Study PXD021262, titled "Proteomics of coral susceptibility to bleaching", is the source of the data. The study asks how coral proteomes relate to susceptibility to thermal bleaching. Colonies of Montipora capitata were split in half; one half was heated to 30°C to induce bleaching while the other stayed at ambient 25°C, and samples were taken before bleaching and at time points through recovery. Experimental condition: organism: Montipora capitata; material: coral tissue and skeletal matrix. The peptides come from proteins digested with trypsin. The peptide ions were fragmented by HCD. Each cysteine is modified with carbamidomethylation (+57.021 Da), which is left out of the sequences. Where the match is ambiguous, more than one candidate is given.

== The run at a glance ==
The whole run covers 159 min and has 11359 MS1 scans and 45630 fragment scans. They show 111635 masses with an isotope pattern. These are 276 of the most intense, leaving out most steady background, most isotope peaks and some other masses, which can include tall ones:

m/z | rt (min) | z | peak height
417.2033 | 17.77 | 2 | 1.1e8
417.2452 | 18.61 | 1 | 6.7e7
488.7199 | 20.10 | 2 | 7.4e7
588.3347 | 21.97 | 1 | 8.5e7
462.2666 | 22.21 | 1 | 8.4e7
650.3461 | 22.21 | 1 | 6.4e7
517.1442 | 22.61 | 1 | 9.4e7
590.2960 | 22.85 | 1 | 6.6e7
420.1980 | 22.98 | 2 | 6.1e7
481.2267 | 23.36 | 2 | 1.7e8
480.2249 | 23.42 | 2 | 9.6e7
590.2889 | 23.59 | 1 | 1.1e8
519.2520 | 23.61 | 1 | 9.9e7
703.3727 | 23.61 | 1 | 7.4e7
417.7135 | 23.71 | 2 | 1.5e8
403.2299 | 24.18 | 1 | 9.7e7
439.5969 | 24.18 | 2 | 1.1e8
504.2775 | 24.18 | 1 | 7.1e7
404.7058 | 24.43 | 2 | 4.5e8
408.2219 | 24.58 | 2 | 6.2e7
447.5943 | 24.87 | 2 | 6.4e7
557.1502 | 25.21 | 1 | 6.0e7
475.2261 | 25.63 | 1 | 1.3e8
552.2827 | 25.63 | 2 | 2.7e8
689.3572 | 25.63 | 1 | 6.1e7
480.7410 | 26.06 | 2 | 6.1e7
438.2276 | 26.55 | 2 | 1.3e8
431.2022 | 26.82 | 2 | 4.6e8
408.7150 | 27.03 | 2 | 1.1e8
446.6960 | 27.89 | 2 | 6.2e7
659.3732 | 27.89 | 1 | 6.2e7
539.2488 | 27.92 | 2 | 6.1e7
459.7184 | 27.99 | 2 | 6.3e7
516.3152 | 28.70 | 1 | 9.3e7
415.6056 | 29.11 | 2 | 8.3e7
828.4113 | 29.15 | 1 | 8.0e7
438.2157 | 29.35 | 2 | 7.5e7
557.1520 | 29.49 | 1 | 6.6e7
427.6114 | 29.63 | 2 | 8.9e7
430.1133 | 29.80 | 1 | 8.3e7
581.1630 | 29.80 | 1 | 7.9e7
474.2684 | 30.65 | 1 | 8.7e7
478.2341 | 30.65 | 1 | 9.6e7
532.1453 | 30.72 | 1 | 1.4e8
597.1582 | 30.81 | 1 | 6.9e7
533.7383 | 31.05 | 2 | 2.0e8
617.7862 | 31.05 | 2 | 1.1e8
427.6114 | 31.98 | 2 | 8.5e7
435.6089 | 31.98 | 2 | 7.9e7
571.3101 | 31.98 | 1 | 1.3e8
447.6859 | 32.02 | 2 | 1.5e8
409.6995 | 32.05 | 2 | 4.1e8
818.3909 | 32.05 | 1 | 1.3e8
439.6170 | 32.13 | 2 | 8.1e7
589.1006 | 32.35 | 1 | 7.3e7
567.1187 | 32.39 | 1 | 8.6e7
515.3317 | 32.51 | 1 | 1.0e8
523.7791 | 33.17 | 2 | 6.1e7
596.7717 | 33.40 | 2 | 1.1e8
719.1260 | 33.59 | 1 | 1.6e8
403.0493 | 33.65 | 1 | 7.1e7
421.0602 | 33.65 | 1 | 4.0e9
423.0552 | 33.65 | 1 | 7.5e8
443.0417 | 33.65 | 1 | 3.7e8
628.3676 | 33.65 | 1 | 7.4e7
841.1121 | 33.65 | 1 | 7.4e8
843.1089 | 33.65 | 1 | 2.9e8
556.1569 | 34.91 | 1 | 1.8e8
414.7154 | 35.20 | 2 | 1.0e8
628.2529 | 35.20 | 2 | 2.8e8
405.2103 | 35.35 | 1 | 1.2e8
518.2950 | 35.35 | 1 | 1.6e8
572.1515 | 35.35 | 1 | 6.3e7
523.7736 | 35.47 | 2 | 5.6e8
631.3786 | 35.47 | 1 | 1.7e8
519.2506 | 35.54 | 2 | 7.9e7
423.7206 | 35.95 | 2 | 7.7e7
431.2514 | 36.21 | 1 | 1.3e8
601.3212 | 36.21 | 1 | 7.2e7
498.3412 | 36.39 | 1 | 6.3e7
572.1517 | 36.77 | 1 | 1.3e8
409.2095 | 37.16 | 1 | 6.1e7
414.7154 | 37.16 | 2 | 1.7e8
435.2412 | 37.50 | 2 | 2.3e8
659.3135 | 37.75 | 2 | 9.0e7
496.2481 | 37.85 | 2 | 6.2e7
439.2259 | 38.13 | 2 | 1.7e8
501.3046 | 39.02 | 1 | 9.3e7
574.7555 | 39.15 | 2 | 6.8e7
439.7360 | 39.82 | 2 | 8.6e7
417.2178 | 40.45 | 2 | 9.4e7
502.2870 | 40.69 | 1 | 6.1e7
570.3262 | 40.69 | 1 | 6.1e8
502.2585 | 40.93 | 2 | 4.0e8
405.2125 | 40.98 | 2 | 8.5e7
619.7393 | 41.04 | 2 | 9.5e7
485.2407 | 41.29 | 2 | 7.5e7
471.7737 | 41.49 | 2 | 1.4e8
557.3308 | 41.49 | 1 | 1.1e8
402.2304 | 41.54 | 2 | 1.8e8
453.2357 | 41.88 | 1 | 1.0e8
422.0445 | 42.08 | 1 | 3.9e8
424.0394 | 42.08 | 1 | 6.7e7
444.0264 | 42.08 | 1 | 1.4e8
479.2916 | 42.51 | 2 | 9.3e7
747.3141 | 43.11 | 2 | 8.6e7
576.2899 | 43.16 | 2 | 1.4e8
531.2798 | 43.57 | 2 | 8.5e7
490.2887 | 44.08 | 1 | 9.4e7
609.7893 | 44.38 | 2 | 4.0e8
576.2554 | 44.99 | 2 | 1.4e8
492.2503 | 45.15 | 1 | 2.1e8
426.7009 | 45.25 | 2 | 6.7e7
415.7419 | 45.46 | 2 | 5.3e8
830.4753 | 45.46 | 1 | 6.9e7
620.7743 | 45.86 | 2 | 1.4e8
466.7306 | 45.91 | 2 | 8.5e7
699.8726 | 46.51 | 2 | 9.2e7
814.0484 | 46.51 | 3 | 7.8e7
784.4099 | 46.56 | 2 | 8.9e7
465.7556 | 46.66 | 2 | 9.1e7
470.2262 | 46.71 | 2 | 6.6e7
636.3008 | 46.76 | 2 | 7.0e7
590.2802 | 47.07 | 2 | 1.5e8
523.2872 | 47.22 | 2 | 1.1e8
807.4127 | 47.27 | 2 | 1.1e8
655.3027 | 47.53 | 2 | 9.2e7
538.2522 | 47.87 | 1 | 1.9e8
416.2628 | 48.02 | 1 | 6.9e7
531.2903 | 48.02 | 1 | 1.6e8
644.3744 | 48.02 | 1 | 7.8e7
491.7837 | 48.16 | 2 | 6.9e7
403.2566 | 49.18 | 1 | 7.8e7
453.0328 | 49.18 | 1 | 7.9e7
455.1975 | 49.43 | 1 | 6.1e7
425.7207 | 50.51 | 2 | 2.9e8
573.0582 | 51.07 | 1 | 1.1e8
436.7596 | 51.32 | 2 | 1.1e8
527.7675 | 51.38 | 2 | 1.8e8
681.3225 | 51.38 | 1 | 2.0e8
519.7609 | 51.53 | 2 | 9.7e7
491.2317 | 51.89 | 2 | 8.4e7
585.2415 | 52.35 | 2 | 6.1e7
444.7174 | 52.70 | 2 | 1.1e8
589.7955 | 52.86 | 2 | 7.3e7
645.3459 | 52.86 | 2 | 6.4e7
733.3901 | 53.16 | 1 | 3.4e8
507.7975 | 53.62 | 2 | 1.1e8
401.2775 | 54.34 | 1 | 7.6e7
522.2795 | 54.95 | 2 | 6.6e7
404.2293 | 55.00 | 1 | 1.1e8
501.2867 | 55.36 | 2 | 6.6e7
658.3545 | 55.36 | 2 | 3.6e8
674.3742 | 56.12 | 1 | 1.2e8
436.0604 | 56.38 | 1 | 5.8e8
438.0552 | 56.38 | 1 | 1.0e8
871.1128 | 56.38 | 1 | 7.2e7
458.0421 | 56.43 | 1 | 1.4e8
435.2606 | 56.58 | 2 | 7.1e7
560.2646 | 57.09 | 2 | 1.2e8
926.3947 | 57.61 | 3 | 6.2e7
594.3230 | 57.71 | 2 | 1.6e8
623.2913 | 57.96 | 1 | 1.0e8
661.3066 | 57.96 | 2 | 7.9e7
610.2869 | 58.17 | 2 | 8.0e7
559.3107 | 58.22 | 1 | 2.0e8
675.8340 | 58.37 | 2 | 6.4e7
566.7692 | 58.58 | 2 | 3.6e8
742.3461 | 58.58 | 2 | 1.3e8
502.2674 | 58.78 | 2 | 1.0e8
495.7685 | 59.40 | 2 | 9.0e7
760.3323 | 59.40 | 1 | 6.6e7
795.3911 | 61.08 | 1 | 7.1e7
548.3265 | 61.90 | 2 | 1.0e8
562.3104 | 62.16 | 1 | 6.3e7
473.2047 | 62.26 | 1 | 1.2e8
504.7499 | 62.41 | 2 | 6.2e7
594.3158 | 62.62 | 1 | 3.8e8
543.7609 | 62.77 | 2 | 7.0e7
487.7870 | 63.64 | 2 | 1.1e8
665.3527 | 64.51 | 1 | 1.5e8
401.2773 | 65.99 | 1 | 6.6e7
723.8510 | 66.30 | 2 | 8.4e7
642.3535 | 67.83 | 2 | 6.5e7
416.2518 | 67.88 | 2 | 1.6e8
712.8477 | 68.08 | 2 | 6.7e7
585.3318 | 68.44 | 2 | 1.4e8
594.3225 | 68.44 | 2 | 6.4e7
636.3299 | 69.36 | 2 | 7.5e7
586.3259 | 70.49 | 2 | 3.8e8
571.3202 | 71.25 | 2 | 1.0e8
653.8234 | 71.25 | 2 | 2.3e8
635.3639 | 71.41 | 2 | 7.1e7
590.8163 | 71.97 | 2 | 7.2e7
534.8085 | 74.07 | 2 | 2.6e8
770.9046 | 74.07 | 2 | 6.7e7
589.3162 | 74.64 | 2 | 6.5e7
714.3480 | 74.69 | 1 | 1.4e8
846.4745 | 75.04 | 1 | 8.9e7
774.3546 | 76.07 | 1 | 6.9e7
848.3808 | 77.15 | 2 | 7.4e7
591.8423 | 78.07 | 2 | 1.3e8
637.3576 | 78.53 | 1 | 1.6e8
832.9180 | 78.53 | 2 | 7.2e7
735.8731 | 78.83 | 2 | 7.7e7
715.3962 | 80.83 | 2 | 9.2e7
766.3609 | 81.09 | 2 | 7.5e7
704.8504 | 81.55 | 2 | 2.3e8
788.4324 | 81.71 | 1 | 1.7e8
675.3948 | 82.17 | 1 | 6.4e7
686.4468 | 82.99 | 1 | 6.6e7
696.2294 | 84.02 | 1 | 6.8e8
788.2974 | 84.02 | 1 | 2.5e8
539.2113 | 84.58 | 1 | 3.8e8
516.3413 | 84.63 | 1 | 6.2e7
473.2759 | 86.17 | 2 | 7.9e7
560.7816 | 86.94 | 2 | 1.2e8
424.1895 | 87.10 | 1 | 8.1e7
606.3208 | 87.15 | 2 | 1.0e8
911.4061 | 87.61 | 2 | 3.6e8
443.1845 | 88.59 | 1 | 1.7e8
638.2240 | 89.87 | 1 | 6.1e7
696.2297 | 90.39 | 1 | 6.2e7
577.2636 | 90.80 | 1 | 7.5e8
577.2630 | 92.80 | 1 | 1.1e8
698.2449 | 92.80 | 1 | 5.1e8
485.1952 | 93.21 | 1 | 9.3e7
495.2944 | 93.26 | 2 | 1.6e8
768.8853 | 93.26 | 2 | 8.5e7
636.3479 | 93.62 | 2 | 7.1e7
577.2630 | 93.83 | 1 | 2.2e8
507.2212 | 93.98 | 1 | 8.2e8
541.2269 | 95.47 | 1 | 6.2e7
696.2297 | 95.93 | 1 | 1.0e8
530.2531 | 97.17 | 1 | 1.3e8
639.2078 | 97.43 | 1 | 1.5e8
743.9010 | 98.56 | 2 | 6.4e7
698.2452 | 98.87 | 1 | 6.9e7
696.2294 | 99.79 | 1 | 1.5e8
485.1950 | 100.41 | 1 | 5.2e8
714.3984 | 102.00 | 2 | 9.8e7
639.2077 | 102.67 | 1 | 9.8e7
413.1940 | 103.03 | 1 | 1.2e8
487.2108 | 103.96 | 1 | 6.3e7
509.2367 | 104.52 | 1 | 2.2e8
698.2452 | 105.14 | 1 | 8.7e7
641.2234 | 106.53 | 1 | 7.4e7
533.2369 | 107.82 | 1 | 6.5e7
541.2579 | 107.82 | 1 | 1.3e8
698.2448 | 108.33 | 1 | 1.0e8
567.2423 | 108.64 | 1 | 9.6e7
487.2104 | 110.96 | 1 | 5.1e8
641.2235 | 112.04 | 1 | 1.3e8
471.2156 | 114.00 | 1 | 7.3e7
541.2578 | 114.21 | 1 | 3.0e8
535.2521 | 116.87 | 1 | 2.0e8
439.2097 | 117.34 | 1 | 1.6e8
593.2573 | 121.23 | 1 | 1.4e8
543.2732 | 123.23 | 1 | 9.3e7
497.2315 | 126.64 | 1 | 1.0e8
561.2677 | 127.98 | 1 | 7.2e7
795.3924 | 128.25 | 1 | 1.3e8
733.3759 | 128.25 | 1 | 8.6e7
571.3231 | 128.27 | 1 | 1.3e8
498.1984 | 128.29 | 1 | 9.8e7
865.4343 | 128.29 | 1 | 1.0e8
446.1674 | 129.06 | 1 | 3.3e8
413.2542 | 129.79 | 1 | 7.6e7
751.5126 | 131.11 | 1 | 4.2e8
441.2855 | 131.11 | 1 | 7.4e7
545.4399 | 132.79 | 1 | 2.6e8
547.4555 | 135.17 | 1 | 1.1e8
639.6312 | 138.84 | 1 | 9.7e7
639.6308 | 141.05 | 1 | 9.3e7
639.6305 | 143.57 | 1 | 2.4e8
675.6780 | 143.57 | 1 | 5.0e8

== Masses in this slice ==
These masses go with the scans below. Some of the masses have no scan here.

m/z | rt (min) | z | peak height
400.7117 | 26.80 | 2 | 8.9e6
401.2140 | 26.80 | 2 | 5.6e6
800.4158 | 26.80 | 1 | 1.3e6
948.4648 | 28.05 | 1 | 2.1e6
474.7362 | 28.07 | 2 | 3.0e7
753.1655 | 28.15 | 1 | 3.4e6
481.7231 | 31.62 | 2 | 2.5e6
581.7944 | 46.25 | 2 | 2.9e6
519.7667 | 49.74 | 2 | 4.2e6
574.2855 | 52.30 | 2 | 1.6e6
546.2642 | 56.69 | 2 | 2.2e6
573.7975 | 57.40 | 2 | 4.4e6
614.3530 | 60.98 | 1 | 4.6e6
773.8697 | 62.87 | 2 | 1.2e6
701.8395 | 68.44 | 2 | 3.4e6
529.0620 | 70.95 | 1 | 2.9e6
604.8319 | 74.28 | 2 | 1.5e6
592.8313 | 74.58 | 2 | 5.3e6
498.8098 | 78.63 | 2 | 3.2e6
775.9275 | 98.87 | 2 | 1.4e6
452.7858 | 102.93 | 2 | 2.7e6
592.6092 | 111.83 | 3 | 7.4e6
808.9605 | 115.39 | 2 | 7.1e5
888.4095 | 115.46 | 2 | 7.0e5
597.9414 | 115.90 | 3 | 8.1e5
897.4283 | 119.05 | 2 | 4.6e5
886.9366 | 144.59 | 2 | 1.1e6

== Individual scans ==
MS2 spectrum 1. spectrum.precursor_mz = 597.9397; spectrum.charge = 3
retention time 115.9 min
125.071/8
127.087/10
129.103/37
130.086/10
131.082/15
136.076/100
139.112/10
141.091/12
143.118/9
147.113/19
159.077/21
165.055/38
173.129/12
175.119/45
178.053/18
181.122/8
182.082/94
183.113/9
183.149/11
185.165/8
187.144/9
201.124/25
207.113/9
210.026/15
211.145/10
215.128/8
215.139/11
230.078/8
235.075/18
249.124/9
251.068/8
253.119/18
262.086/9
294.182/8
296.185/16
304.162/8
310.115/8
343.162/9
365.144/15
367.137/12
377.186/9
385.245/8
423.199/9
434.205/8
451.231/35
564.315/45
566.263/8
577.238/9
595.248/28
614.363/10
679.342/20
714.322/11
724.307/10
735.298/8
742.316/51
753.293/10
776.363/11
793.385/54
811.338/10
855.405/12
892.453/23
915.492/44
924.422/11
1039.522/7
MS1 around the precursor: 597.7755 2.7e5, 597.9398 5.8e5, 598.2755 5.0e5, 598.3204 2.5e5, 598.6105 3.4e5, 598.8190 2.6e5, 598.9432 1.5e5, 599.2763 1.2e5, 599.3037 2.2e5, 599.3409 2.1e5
Candidate peptides: {"GM[+15.9949]SIM[+15.9949]NSFVNDLFER": "99%"}
Interpreted peaks:
- y6, 793.385
- y1, 175.119
- y4, 564.315
- y3, 451.231
- y7, 892.453
- y5, 679.342
- y6-17, 776.363
- b7, 753.293
- internal NDL, 343.162
- y2, 304.162
- y3-17, 434.205
- y8, 1039.522

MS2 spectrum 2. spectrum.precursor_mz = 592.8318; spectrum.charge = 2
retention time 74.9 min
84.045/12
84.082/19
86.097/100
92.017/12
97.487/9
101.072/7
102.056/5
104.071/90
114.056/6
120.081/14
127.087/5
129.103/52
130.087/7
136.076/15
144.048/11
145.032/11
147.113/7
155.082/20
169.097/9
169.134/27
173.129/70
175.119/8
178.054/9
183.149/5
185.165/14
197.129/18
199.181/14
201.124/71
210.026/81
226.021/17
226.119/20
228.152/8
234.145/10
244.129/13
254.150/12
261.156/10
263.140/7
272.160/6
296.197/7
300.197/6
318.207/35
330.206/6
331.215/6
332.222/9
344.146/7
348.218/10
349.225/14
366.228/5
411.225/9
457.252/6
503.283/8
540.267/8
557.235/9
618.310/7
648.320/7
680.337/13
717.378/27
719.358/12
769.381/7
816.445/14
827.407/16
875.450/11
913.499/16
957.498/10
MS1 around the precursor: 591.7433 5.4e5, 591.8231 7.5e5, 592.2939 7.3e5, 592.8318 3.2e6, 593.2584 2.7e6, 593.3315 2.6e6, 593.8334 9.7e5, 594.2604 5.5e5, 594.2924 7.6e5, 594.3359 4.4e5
Candidate peptides: {"VLPGVAALDDSK": "90%"}
Interpreted peaks:
- imm(L/I), 86.097
- y1-18, 129.103
- imm(K-17), 84.082
- b4-18, 349.225
- a2, 185.165
- y7, 719.358
- y9, 875.450
- y2, 234.145
- y1, 147.113
- y1-17, 130.087
- y6, 648.320

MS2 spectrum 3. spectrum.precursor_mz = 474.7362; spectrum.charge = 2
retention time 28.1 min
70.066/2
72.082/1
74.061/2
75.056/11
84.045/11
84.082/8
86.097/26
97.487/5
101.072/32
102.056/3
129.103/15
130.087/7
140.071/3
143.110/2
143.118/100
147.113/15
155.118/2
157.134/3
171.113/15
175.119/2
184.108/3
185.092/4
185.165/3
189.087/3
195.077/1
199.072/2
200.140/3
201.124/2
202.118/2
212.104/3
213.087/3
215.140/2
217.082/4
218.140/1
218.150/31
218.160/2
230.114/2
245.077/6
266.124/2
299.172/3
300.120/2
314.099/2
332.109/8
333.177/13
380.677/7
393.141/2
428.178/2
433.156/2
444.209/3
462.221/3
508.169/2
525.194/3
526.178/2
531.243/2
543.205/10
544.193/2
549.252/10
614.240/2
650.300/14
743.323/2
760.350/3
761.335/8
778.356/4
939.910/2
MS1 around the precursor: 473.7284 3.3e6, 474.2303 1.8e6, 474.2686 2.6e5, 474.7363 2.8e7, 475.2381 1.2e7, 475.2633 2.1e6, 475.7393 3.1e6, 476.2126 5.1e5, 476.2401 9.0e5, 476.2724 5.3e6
Candidate peptides: {"GIQTSEDAK": "99%"}
Interpreted peaks:
- a2, 143.118
- imm(Q), 101.072
- y2, 218.150
- imm(L/I), 86.097
- y1-18, 129.103
- b2, 171.113
- y1, 147.113
- y6, 650.300
- y3, 333.177
- imm(E-18), 84.045
- y5, 549.252
- internal SED, 332.109
- imm(K-17), 84.082
- y7-17, 761.335
- y7-18^2, 380.677
- y1-17, 130.087
- internal ED, 245.077
- internal SE, 217.082
- y7, 778.356
- y4, 462.221
- internal TS, 189.087
- y2-18, 200.140
- internal QT-18, 212.104
- b3, 299.172
- imm(E), 102.056
- y4-18, 444.209
- y7-18, 760.350
- y2-17, 201.124
- internal SE-18, 199.072
- internal QT, 230.114
- internal TSED, 433.156
- internal SED-18, 314.099
- y5-18, 531.243
- internal QT-28, 202.118
- y5-18^2, 266.124
- imm(T), 74.061

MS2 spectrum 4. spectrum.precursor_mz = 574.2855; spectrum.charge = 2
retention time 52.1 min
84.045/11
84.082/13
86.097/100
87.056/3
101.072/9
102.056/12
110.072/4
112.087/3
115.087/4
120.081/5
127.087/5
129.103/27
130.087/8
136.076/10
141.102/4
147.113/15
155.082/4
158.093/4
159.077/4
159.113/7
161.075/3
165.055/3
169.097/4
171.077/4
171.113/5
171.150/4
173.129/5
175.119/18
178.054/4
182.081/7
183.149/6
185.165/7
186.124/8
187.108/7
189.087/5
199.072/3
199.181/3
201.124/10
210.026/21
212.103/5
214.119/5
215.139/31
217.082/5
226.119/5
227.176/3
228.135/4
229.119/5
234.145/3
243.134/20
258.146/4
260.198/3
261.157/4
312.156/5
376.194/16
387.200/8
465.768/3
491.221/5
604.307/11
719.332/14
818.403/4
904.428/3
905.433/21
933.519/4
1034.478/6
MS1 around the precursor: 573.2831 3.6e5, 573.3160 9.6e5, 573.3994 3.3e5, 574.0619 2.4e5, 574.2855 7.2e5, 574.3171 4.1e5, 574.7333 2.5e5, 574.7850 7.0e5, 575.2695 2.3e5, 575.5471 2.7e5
Candidate peptides: {"IESVDLDSNR": "99%"}
Interpreted peaks:
- imm(L/I), 86.097
- a2, 215.139
- y8, 905.433
- b2, 243.134
- y1, 175.119
- y3, 376.194
- y6, 719.332
- imm(E), 102.056
- y5, 604.307
- imm(E-18), 84.045
- internal DL-28, 201.124
- internal SV-28, 159.113
- internal SV, 187.108
- y9, 1034.478
- internal ES-28, 189.087
- b3-18, 312.156
- internal DL, 229.119
- internal ES, 217.082
- y4, 491.221
- y1-17, 158.093
- internal SV-18, 169.097
- y7, 818.403
- imm(R-17), 112.087
- internal ES-18, 199.072
- imm(N), 87.056

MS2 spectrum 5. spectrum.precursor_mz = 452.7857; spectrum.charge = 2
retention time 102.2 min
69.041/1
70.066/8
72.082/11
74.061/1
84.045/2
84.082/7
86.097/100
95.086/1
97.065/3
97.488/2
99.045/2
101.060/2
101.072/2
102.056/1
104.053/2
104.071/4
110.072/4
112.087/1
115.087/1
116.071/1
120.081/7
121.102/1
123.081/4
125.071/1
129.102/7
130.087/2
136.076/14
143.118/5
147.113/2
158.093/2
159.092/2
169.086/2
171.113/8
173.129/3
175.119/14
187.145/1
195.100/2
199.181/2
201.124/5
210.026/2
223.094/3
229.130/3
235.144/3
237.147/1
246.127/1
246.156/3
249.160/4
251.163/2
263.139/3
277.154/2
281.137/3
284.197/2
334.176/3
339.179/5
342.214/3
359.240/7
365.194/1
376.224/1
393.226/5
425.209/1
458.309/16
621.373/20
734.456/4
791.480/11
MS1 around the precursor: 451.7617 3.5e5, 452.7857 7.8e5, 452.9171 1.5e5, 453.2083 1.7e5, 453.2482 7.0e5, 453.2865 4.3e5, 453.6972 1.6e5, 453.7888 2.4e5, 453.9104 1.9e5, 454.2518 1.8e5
Candidate peptides: {"LGLYVLAR": "50%", "IGLYVLAR": "50%"}
Interpreted peaks (top candidate):
- imm(L/I), 86.097
- y5, 621.373
- y4, 458.309
- y1, 175.119
- imm(Y), 136.076
- y7, 791.480
- imm(V), 72.082
- b2, 171.113
- y3, 359.240
- a2, 143.118
- y6, 734.456
- internal LY-28, 249.160
- internal YV, 263.139
- y3-17, 342.214
- y2-17, 229.130
- internal YV-28, 235.144
- y2, 246.156
- internal GLY, 334.176
- b3, 284.197
- y1-17, 158.093
- internal LY, 277.154
- internal LYV, 376.224
- imm(R-17), 112.087

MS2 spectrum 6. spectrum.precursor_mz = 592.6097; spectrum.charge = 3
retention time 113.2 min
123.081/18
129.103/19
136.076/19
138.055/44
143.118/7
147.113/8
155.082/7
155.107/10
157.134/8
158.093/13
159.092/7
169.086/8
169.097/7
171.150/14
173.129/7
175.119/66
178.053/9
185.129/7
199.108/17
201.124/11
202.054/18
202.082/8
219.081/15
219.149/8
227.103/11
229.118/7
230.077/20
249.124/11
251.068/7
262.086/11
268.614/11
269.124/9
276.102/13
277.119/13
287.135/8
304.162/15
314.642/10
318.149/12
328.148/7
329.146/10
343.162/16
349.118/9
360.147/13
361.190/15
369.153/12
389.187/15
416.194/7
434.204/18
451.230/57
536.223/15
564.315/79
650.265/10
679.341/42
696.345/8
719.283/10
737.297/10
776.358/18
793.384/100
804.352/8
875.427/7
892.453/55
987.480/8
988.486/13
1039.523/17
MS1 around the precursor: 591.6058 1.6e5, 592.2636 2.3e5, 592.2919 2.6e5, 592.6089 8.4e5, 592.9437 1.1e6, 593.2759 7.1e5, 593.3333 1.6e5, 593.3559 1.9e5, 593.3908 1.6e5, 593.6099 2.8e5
Compared with scan 1, the neutral mass is about 15.99 Da lighter. The peaks in common include scan 1's y1, y2, y3, y4, y5, y6, y7 and y8. Shifted by that mass: that scan's b7 to 737.297.
Candidate peptides: {"GMSIM[+15.9949]NSFVNDLFER": "99%"}
Interpreted peaks:
- y6, 793.384
- y4, 564.315
- y1, 175.119
- y3, 451.230
- y7, 892.453
- y5, 679.341
- internal ND, 230.077
- y6-17, 776.358
- y3-17, 434.204
- y8, 1039.523
- internal NDL, 343.162
- a4, 361.190
- y2, 304.162
- b5, 536.223
- internal MS, 219.081
- b4, 389.187
- b3, 276.102
- internal FE, 277.119
- y1-17, 158.093
- internal M[+15.9949]N, 262.086
- internal SI, 201.124
- internal FE-28, 249.124
- internal VND, 329.146
- b7, 737.297
- b7-18, 719.283
- b6, 650.265
- internal M[+15.9949]NS, 349.118
- y2-17, 287.135
- internal NS, 202.082
- internal DL, 229.118
- internal SI-28, 173.129
- y7-17, 875.427

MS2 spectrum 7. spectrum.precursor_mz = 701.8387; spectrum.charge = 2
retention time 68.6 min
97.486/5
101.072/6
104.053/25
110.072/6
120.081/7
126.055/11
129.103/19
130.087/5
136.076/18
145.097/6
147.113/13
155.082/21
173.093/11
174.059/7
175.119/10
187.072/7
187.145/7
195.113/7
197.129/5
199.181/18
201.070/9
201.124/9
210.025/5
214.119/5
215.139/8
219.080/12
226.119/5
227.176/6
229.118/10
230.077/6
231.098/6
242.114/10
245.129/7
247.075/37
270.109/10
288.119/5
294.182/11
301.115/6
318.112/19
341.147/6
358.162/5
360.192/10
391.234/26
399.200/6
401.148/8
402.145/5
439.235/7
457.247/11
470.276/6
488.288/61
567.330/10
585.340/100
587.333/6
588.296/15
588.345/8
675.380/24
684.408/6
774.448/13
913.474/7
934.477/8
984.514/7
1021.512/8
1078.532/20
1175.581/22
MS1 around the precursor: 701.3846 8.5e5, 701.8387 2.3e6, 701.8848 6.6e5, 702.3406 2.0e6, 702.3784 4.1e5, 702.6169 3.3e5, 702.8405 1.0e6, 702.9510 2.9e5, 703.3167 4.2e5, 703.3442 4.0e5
Candidate peptides: {"MDATANDVPPPFK": "99%"}
Interpreted peaks:
- y5, 585.340
- y4, 488.288
- b2, 247.075
- y3, 391.234
- imm(M), 104.053
- internal AT-18, 155.082
- b3, 318.112
- y1-18, 129.103
- y1, 147.113
- a2, 219.080
- y8^2, 457.247
- y2, 294.182
- internal AT, 173.093
- internal DAT-18, 270.109
- b4-18, 401.148
- imm(F), 120.081
- internal PPPF, 439.235
- internal PP, 195.113
- y9, 984.514
- y8, 913.474
- internal PF, 245.129
- internal DA, 187.072
- y6, 684.408
- internal AT-28, 145.097
- internal AND, 301.115
- internal ND, 230.077
- y4-18, 470.276
- internal VP, 197.129
- y1-17, 130.087
- internal DAT, 288.119

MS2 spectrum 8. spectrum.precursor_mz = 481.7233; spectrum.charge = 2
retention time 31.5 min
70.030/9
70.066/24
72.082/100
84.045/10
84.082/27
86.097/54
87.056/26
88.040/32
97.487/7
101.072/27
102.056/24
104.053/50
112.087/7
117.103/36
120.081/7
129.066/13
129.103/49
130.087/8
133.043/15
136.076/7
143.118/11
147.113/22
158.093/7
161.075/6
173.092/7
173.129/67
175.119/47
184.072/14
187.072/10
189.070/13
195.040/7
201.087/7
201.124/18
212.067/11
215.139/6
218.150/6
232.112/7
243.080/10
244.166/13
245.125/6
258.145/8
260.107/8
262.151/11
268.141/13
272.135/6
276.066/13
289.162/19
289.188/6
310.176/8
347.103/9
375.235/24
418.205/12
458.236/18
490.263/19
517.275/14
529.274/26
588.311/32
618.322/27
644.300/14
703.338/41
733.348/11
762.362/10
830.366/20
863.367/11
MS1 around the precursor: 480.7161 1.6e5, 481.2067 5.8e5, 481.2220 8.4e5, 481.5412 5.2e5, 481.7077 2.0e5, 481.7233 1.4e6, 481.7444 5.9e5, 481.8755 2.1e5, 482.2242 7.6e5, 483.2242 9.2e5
Candidate peptides: unknown

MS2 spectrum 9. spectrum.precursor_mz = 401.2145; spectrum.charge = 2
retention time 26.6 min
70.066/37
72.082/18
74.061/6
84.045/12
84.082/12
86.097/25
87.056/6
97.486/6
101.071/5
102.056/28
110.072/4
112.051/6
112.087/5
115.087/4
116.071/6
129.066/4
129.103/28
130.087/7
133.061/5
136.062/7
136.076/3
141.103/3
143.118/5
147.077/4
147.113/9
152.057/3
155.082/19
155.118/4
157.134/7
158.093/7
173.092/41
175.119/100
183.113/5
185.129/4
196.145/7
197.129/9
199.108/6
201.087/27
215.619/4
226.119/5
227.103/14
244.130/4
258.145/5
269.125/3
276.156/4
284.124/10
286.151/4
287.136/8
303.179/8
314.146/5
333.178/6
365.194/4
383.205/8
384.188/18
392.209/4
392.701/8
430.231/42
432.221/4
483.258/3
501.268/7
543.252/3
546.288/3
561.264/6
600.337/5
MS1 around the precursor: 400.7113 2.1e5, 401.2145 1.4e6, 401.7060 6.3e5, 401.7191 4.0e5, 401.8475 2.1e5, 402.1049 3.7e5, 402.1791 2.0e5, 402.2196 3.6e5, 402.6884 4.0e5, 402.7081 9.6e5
Candidate peptides: {"AEVAPGEK via the M+1 peak": "99%"}
Interpreted peaks:
- y4, 430.231
- a2, 173.092
- imm(P), 70.066
- y1-18, 129.103
- imm(E), 102.056
- b2, 201.087
- imm(V), 72.082
- imm(E-18), 84.045
- imm(K-17), 84.082
- internal PGE, 284.124
- y1, 147.113
- y5, 501.268
- y1-17, 130.087
- y3, 333.178
- y6, 600.337
- y2-18, 258.145
- internal APG, 226.119
- y4^2, 215.619
- y2, 276.156
- y7^2, 365.194
- y5-18, 483.258

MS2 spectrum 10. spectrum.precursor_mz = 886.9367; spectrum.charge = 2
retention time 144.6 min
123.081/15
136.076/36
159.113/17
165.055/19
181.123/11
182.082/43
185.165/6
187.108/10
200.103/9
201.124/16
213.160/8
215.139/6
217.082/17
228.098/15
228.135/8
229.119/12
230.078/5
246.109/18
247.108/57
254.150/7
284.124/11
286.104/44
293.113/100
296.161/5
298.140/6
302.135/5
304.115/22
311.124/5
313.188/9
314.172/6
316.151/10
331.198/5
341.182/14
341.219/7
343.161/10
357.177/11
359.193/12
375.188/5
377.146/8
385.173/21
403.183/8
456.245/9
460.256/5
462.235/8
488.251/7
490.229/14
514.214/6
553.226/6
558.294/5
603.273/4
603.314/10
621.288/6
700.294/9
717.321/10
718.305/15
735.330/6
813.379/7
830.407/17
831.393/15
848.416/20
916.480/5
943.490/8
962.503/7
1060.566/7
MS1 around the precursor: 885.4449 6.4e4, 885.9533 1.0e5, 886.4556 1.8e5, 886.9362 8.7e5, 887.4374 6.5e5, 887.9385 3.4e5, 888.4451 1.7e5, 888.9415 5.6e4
Candidate peptides: {"SGTIFDNILVTDSVEY": "99%"}
Interpreted peaks:
- y2-18, 293.113
- internal TDS-18, 286.104
- y1, 182.082
- imm(Y), 136.076
- internal TDS, 304.115
- b8, 848.416
- b3, 246.109
- internal SV-28, 159.113
- b8-18, 830.407
- internal TD, 217.082
- internal VT, 201.124
- b3-18, 228.098
- b7-17, 718.305
- b8-17, 831.393
- internal IFDN, 490.229
- b4-18, 341.182
- internal VE, 229.119
- b4, 359.193
- internal DSV-18, 284.124
- b7-18, 717.321
- internal SV, 187.108
- internal DNI, 343.161
- internal VTD, 316.151
- internal DNIL, 456.245
- b9-18, 943.490
- internal NI, 228.135
- internal FDN, 377.146
- internal VTDS, 403.183
- internal LV, 213.160
- b5-18, 488.251
- internal NIL, 341.219
- b10, 1060.566
- internal VTD-18, 298.140
- b7, 735.330
- b6, 621.288
- internal TI, 215.139
- internal LV-28, 185.165
- y2, 311.124
- a4, 331.198
- internal DN, 230.078
- internal DSV, 302.135
- b6-18, 603.273

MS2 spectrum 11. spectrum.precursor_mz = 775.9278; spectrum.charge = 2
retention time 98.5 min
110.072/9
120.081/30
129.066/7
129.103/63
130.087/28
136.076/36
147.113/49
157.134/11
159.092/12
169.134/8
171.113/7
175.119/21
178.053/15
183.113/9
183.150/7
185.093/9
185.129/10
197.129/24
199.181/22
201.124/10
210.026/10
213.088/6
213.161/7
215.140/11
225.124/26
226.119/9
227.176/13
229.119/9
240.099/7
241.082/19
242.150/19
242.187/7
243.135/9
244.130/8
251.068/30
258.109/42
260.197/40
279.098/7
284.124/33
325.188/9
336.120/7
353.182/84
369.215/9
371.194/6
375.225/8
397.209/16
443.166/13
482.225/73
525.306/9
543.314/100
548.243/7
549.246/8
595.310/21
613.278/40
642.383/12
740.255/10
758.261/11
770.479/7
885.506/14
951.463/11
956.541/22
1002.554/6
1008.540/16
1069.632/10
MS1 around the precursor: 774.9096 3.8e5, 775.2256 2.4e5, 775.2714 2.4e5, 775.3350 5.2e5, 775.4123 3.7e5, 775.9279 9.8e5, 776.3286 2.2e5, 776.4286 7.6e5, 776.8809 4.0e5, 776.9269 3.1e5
Candidate peptides: {"QLQ[-17.0265]ELADKVPADLK": "70%", "another sequence or form": "30%"}
Interpreted peaks:
- y5, 543.314
- b3, 353.182
- b4, 482.225
- y1-18, 129.103
- y1, 147.113
- y2, 260.197
- internal PAD, 284.124
- y1-17, 130.087
- b2-17, 225.124
- internal VP, 197.129
- y9, 956.541
- b5, 595.310
- internal Q[-17.0265]E, 241.082
- b2, 242.150
- b9, 1008.540
- internal PADL, 397.209
- y8, 885.506
- y6, 642.383
- internal EL-28, 215.140
- internal LA-28, 157.134
- internal DL-28, 201.124
- internal LA, 185.129
- y10, 1069.632
- a3, 325.188
- y5-18, 525.306
- internal DL, 229.119
- internal EL, 243.135
- internal DK, 244.130
- internal VP-28, 169.134
- y3, 375.225
- y7, 770.479
- y2-18, 242.187
- internal Q[-17.0265]E-28, 213.088

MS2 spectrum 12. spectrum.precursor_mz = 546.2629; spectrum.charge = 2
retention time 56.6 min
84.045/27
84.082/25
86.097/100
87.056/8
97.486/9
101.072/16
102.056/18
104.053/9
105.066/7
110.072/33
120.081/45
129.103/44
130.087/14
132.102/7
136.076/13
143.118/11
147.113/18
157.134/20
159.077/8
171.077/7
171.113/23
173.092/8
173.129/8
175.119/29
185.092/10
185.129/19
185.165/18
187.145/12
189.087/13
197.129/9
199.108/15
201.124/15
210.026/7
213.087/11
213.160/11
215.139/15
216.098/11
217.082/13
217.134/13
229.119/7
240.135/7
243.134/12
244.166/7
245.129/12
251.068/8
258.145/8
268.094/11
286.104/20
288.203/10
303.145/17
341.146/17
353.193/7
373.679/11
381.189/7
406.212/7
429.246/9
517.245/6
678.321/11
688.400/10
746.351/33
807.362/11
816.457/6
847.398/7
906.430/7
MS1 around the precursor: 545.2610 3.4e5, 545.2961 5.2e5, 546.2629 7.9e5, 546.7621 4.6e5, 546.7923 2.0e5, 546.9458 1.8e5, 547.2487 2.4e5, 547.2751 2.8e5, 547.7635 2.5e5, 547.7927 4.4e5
Candidate peptides: {"FPTPDQMQK": "95%"}
Interpreted peaks:
- imm(F), 120.081
- y1-18, 129.103
- y6, 746.351
- imm(Q-17), 84.045
- imm(K-17), 84.082
- y1, 147.113
- imm(Q), 101.072
- y1-17, 130.087
- a2, 217.134
- b2, 245.129
- y6^2, 373.679
- imm(M), 104.053
- y2-17, 258.145
- y7, 847.398
- y3, 406.212
- y4-17, 517.245

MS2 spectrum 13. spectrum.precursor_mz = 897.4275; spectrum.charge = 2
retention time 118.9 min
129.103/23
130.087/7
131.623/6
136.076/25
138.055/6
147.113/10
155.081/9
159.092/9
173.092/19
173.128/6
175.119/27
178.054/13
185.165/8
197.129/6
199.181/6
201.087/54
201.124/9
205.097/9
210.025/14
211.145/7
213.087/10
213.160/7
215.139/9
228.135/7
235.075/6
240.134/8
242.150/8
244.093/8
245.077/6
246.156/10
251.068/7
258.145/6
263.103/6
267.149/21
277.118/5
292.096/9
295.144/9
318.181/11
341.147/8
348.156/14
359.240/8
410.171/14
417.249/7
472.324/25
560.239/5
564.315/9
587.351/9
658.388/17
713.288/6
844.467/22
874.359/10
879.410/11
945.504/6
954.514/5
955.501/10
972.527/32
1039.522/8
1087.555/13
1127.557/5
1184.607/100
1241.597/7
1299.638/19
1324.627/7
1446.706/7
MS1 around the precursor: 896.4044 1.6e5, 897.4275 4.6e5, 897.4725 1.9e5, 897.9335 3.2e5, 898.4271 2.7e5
Candidate peptides: {"AEFFN[+0.9840]PDQWADLLAR": "99%"}
Interpreted peaks:
- y10, 1184.607
- b2, 201.087
- y8, 972.527
- y1, 175.119
- y4, 472.324
- y7, 844.467
- internal FF-28, 267.149
- y11, 1299.638
- a2, 173.092
- y6, 658.388
- internal FFN[+0.9840], 410.171
- b3, 348.156
- y9, 1087.555
- y2, 246.156
- y8-17, 955.501
- internal N[+0.9840]P, 213.087
- internal FF, 295.144
- y5, 587.351
- imm(W), 159.092
- internal DQ, 244.093
- internal PDQ, 341.147
- y3, 359.240
- y12, 1446.706
- internal FN[+0.9840], 263.103
- internal PDQWAD, 713.288
- y8-18, 954.514
- internal EF, 277.118

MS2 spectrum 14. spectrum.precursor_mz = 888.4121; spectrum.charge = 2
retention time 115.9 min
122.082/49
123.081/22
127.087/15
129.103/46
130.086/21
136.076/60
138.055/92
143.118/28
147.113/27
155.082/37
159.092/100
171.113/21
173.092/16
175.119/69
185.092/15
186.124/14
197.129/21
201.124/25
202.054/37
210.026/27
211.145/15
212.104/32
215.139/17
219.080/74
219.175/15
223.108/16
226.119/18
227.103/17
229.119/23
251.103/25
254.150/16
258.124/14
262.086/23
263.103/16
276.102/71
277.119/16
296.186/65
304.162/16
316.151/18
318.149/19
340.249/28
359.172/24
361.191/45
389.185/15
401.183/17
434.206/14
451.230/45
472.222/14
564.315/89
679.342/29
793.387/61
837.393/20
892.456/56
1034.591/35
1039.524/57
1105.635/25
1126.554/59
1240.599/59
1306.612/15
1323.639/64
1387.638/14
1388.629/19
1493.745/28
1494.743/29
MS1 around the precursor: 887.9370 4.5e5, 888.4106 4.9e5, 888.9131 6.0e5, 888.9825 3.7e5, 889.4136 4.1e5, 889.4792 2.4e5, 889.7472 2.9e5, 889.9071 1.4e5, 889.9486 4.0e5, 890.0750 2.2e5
The same neutral mass as scan 6, in a different charge state, but 3 min later. Recurring here: scan 6's y1, y2, y3, y4, y5, y6, y7 and y8.
Candidate peptides: {"GMSIM[+15.9949]NSFVNDLFER": "99%"}
Interpreted peaks:
- y4, 564.315
- b3, 276.102
- y1, 175.119
- y11-64, 1323.639
- y6, 793.387
- y10, 1240.599
- y9, 1126.554
- y8, 1039.524
- y7, 892.456
- y3, 451.230
- a4, 361.191
- y5, 679.342
- y2, 304.162
- b4, 389.185
- y11, 1387.638
- y3-17, 434.206
- b5-64, 472.222

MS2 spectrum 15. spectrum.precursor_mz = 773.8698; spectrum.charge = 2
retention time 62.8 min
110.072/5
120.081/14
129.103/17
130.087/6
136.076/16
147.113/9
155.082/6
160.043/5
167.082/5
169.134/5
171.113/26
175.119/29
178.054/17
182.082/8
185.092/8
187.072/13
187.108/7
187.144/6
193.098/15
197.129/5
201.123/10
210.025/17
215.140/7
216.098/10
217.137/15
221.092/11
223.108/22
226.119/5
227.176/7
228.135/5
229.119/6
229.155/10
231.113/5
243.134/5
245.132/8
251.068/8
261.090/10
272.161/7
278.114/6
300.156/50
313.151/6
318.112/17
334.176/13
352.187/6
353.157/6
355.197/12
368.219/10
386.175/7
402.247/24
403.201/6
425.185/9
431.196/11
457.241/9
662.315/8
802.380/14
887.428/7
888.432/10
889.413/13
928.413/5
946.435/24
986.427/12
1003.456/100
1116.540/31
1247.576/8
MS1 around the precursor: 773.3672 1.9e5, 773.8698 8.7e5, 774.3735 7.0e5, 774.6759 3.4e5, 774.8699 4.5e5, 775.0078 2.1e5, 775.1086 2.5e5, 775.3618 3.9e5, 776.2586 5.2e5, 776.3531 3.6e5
Candidate peptides: {"LGEMLGGSGNNDNLR": "99%"}
Interpreted peaks:
- y10, 1003.456
- b3, 300.156
- y11, 1116.540
- y1, 175.119
- b2, 171.113
- y3, 402.247
- y9, 946.435
- internal GEM, 318.112
- internal ML-28, 217.137
- b9, 802.380
- internal GE, 187.072
- y8, 889.413
- y10-17, 986.427
- b4, 431.196
- internal EM, 261.090
- internal ML, 245.132
- y12, 1247.576
- a3, 272.161
- a4, 403.201
- internal NL, 228.135

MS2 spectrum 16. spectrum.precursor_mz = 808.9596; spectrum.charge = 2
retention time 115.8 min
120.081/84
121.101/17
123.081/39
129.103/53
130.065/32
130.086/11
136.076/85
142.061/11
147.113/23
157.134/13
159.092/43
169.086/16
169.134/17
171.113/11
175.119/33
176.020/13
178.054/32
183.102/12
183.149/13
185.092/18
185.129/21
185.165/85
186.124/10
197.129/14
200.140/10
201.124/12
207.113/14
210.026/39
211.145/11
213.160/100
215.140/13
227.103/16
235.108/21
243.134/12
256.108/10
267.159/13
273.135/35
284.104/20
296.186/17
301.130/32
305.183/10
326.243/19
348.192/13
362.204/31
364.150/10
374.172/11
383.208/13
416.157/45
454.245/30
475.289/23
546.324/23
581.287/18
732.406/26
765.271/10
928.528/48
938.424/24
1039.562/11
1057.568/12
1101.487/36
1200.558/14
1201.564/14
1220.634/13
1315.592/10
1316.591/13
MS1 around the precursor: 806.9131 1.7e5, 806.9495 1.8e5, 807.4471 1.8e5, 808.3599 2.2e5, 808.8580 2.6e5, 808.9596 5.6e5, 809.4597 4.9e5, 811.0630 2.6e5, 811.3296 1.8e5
Candidate peptides: {"IVLAYEPVWAIGTGK": "65%", "IVIAYEPVWAIGTGK": "35%"}
Interpreted peaks (top candidate):
- b2, 213.160
- imm(Y), 136.076
- a2, 185.165
- y1-18, 129.103
- y9, 928.528
- imm(W), 159.092
- y4, 362.204
- internal PVWA, 454.245
- y7, 732.406
- y6, 546.324
- y1, 147.113
- y5, 475.289
- b3, 326.243
- internal LAY, 348.192
- internal PVW, 383.208
- y11, 1220.634
- y10, 1057.568
- y10-18, 1039.562
- y1-17, 130.086
- internal AYE, 364.150
- y2-18, 186.124
- y3, 305.183

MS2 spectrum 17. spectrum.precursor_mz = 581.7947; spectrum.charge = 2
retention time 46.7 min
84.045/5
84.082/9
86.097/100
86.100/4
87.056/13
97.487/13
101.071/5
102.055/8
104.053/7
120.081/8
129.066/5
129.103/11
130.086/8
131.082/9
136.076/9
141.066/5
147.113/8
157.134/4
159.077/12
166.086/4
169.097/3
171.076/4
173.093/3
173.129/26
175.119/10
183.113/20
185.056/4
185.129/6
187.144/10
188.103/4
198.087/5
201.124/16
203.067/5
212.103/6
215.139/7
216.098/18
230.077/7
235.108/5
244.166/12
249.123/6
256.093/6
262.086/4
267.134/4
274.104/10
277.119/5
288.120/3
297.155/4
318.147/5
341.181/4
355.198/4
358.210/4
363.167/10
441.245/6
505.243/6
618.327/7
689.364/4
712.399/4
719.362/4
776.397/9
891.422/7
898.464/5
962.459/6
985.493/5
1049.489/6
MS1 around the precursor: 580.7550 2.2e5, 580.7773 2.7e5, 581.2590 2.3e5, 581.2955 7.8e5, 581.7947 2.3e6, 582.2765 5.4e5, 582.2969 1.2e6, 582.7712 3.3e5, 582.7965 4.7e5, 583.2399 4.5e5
Candidate peptides: {"ISADSAIM[+15.9949]NPK": "99%"}
Interpreted peaks:
- imm(L/I), 86.097
- a2, 173.129
- b2-18, 183.113
- b2, 201.124
- imm(N), 87.056
- internal SA, 159.077
- y2, 244.166
- y1-18, 129.103
- internal SAD, 274.104
- imm(K-17), 84.082
- internal SA-28, 131.082
- y7, 776.397
- y1, 147.113
- y1-17, 130.086
- y5, 618.327
- imm(M), 104.053
- y8, 891.422
- y9, 962.459
- internal SAD-18, 256.093
- internal NP, 212.103
- y4-64, 441.245
- y10, 1049.489
- y4, 505.243
- internal AI, 185.129
- y10-64, 985.493
- internal DS, 203.067
- y9-64, 898.464
- internal SA-18, 141.066
- internal M[+15.9949]N, 262.086
- internal AI-28, 157.134
- y7-64, 712.399
- y3, 358.210
- y6, 689.364
- internal DS-18, 185.056
- y3-17, 341.181

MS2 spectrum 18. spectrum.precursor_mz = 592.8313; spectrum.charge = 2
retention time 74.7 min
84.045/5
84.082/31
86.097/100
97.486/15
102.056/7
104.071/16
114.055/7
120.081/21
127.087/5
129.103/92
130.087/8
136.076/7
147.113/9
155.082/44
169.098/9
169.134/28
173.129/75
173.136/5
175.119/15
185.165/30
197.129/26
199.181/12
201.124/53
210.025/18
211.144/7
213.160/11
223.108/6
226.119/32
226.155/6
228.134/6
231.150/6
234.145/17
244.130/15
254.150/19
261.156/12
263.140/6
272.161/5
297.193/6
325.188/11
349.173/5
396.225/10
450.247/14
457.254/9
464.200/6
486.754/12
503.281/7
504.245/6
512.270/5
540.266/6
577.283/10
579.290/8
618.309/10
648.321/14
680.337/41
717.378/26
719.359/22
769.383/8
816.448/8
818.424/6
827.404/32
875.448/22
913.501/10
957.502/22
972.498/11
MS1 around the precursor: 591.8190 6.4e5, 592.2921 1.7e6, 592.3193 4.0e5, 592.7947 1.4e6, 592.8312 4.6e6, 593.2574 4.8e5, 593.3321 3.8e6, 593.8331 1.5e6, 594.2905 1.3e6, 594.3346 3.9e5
The same precursor as scan 2 and at about the same time. Shared peaks include that scan's y1, y2, y6, y7 and y9.
Candidate peptides: {"VLPGVAALDDSK": "99%"}
Interpreted peaks:
- imm(L/I), 86.097
- y1-18, 129.103
- imm(K-17), 84.082
- a2, 185.165
- y7, 719.359
- y9, 875.448
- internal PGV, 254.150
- y2, 234.145
- y6, 648.321
- y10^2, 486.754
- b2, 213.160
- internal PGVA, 325.188
- y10, 972.498
- internal PGVAA, 396.225
- y5, 577.283
- y1, 147.113
- y1-17, 130.087
- y4, 464.200
- internal GVA, 228.134
- y8, 818.424
- y3, 349.173

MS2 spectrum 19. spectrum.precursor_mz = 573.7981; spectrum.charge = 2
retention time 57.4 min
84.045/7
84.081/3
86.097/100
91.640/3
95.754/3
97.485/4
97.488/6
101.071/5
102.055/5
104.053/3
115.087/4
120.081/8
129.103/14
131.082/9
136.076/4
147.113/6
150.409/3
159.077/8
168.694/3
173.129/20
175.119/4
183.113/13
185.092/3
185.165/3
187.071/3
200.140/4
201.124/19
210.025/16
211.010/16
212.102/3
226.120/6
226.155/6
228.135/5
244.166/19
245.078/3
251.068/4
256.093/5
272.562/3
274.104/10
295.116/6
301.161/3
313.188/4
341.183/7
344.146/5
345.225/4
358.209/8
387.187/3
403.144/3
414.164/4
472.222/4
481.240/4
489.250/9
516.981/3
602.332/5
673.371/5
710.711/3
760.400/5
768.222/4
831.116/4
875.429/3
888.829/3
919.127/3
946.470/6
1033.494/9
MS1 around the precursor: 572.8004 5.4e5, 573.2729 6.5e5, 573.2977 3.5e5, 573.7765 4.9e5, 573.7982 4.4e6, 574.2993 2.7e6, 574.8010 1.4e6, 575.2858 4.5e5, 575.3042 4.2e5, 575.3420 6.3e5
Relative to scan 17, this peptide measures about 15.99 Da lighter. Shared peaks include that scan's b2, y1, y2 and y3. Moved by the same mass: that scan's y4 to 489.250, y5 to 602.332, y6 to 673.371, y7 to 760.400, y8 to 875.429.
Candidate peptides: {"ISADSAIMNPK": "99%"}
Interpreted peaks:
- imm(L/I), 86.097
- a2, 173.129
- b2, 201.124
- y2, 244.166
- y1-18, 129.103
- b2-18, 183.113
- internal SAD, 274.104
- y4, 489.250
- y10, 1033.494
- internal SA-28, 131.082
- y3, 358.209
- internal SA, 159.077
- y3-17, 341.183
- y2-18, 226.155
- y9, 946.470
- y1, 147.113
- y7, 760.400
- y6, 673.371
- y5, 602.332
- internal SAD-18, 256.093
- y4-17, 472.222
- y8, 875.429
- b4, 387.187
- imm(M), 104.053
- imm(K-17), 84.081
- internal AD, 187.071
- internal NP, 212.102

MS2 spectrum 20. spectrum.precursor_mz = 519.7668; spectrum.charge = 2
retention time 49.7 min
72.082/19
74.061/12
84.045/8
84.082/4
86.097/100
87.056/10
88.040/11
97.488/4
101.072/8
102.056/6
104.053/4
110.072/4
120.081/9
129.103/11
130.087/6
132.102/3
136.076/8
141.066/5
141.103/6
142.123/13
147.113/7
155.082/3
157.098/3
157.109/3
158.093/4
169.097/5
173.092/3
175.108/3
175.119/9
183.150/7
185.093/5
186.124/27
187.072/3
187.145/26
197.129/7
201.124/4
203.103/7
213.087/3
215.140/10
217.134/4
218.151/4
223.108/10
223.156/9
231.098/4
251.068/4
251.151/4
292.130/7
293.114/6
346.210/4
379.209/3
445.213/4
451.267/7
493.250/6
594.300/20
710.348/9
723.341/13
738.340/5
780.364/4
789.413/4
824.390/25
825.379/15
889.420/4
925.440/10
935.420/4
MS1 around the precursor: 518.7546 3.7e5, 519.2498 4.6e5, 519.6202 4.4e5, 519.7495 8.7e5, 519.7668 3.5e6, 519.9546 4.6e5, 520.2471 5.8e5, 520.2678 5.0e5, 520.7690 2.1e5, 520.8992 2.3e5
Candidate peptides: no peptide assigned

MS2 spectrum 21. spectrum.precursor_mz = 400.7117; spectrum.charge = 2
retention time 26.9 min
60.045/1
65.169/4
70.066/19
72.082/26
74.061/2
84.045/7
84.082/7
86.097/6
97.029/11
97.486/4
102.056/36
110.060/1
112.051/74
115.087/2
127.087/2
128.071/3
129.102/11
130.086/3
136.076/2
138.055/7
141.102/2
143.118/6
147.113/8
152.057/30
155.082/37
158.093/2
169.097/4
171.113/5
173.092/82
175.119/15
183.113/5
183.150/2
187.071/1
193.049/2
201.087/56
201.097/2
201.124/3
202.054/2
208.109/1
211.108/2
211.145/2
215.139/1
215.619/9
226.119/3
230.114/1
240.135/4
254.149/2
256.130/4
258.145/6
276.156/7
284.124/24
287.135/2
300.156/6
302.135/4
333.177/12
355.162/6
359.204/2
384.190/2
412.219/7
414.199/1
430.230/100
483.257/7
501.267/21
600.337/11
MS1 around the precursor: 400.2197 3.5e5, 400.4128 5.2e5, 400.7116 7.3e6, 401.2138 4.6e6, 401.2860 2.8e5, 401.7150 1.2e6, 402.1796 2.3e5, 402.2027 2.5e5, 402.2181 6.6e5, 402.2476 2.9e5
Candidate peptides: {"AEVAPGEK": "95%"}
Interpreted peaks:
- y4, 430.230
- a2, 173.092
- b2, 201.087
- internal PG, 155.082
- imm(E), 102.056
- imm(V), 72.082
- internal PGE, 284.124
- y5, 501.267
- imm(P), 70.066
- y3, 333.177
- y6, 600.337
- y1-18, 129.102
- y4^2, 215.619
- y1, 147.113
- imm(K-17), 84.082
- y2, 276.156
- y5-18, 483.257
- imm(E-18), 84.045
- y4-18, 412.219
- b3, 300.156
- y2-18, 258.145
- internal VA-28, 143.118
- internal APGE, 355.162
- internal VA, 171.113
- internal AP, 169.097
- y1-17, 130.086
- internal APG, 226.119
- internal AP-28, 141.102
- internal PG-28, 127.087
- internal GE, 187.071

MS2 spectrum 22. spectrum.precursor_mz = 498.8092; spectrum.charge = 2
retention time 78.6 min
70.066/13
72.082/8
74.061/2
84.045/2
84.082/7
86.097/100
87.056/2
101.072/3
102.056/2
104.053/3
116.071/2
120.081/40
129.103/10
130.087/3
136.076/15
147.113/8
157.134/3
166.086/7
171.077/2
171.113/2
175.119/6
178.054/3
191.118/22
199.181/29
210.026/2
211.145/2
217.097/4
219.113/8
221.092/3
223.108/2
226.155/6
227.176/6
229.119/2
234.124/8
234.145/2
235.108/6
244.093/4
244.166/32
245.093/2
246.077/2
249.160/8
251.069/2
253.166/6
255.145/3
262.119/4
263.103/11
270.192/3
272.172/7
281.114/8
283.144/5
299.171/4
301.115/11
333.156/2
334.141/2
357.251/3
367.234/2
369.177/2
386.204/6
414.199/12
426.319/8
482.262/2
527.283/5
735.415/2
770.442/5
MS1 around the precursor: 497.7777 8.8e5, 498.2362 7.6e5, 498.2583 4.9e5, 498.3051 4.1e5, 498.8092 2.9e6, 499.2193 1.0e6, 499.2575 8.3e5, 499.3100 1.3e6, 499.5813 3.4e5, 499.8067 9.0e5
Candidate peptides: {"LLDQGLIPK": "98%"}
Interpreted peaks:
- imm(L/I), 86.097
- y2, 244.166
- a2, 199.181
- imm(P), 70.066
- internal LDQG, 414.199
- internal DQG, 301.115
- y1-18, 129.103
- y1, 147.113
- imm(K-17), 84.082
- y2-18, 226.155
- b2, 227.176
- y7, 770.442
- b5, 527.283
- internal DQ, 244.093
- internal QGL, 299.171
- y3, 357.251
- imm(Q), 101.072
- y1-17, 130.087
- internal LD, 229.119
- internal GL, 171.113
- imm(Q-17), 84.045
- internal IP, 211.145

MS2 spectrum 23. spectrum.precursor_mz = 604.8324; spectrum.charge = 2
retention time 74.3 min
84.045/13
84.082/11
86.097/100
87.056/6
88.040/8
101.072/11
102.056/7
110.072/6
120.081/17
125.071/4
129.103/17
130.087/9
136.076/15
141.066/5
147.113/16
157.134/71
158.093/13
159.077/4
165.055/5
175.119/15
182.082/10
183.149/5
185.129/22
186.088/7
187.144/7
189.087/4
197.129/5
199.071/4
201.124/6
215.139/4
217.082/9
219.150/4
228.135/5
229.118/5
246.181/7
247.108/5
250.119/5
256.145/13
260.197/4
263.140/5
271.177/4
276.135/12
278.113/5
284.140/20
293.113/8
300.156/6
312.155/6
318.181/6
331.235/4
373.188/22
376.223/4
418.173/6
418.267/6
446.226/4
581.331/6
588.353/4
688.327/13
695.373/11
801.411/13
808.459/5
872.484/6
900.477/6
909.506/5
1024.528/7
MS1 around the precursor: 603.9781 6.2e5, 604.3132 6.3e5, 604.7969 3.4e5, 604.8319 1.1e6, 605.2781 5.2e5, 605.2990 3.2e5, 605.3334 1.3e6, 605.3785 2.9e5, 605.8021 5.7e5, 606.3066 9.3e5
Candidate peptides: {"ALDTLNYSAIK": "99%"}
Interpreted peaks:
- imm(L/I), 86.097
- a2, 157.134
- b2, 185.129
- y1-18, 129.103
- y1, 147.113
- imm(Y), 136.076
- imm(K-17), 84.082
- y6, 695.373
- internal DT, 217.082
- y1-17, 130.087
- imm(D), 88.040
- y9, 1024.528
- internal TL-28, 187.144
- y5, 581.331
- imm(N), 87.056
- y4, 418.267
- internal LD-28, 201.124
- b3, 300.156
- internal NY, 278.113
- internal LD, 229.118
- internal SA-18, 141.066
- y8, 909.506
- internal NY-28, 250.119
- internal LN, 228.135
- internal TL-18, 197.129
- y7, 808.459
- internal TL, 215.139
- y3, 331.235
- internal DT-28, 189.087
- y2, 260.197
- internal DT-18, 199.071
- internal SA, 159.077

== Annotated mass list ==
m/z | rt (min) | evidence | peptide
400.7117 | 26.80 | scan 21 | AEVAPGEK
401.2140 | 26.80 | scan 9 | AEVAPGEK via the M+1 peak
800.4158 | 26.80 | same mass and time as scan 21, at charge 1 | AEVAPGEK
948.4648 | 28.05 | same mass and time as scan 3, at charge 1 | GIQTSEDAK
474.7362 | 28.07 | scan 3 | GIQTSEDAK
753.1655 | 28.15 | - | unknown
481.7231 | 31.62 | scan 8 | unknown
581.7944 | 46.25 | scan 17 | ISADSAIM[+15.9949]NPK
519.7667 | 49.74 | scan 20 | unknown
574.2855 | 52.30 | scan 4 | IESVDLDSNR
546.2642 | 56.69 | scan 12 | FPTPDQMQK
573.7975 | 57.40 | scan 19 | ISADSAIMNPK
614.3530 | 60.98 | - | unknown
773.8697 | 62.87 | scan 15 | LGEMLGGSGNNDNLR
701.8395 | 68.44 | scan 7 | MDATANDVPPPFK
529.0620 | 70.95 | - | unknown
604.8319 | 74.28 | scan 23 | ALDTLNYSAIK
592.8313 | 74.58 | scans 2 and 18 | VLPGVAALDDSK
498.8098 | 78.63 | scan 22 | LLDQGLIPK
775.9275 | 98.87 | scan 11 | QLQ[-17.0265]ELADKVPADLK (uncertain)
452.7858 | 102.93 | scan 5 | LGLYVLAR (I or L uncertain)
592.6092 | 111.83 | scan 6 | GMSIM[+15.9949]NSFVNDLFER
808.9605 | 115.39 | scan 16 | IVLAYEPVWAIGTGK (I or L uncertain)
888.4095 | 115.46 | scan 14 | GMSIM[+15.9949]NSFVNDLFER
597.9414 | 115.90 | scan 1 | GM[+15.9949]SIM[+15.9949]NSFVNDLFER
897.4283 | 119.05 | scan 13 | AEFFN[+0.9840]PDQWADLLAR
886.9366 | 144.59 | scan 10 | SGTIFDNILVTDSVEY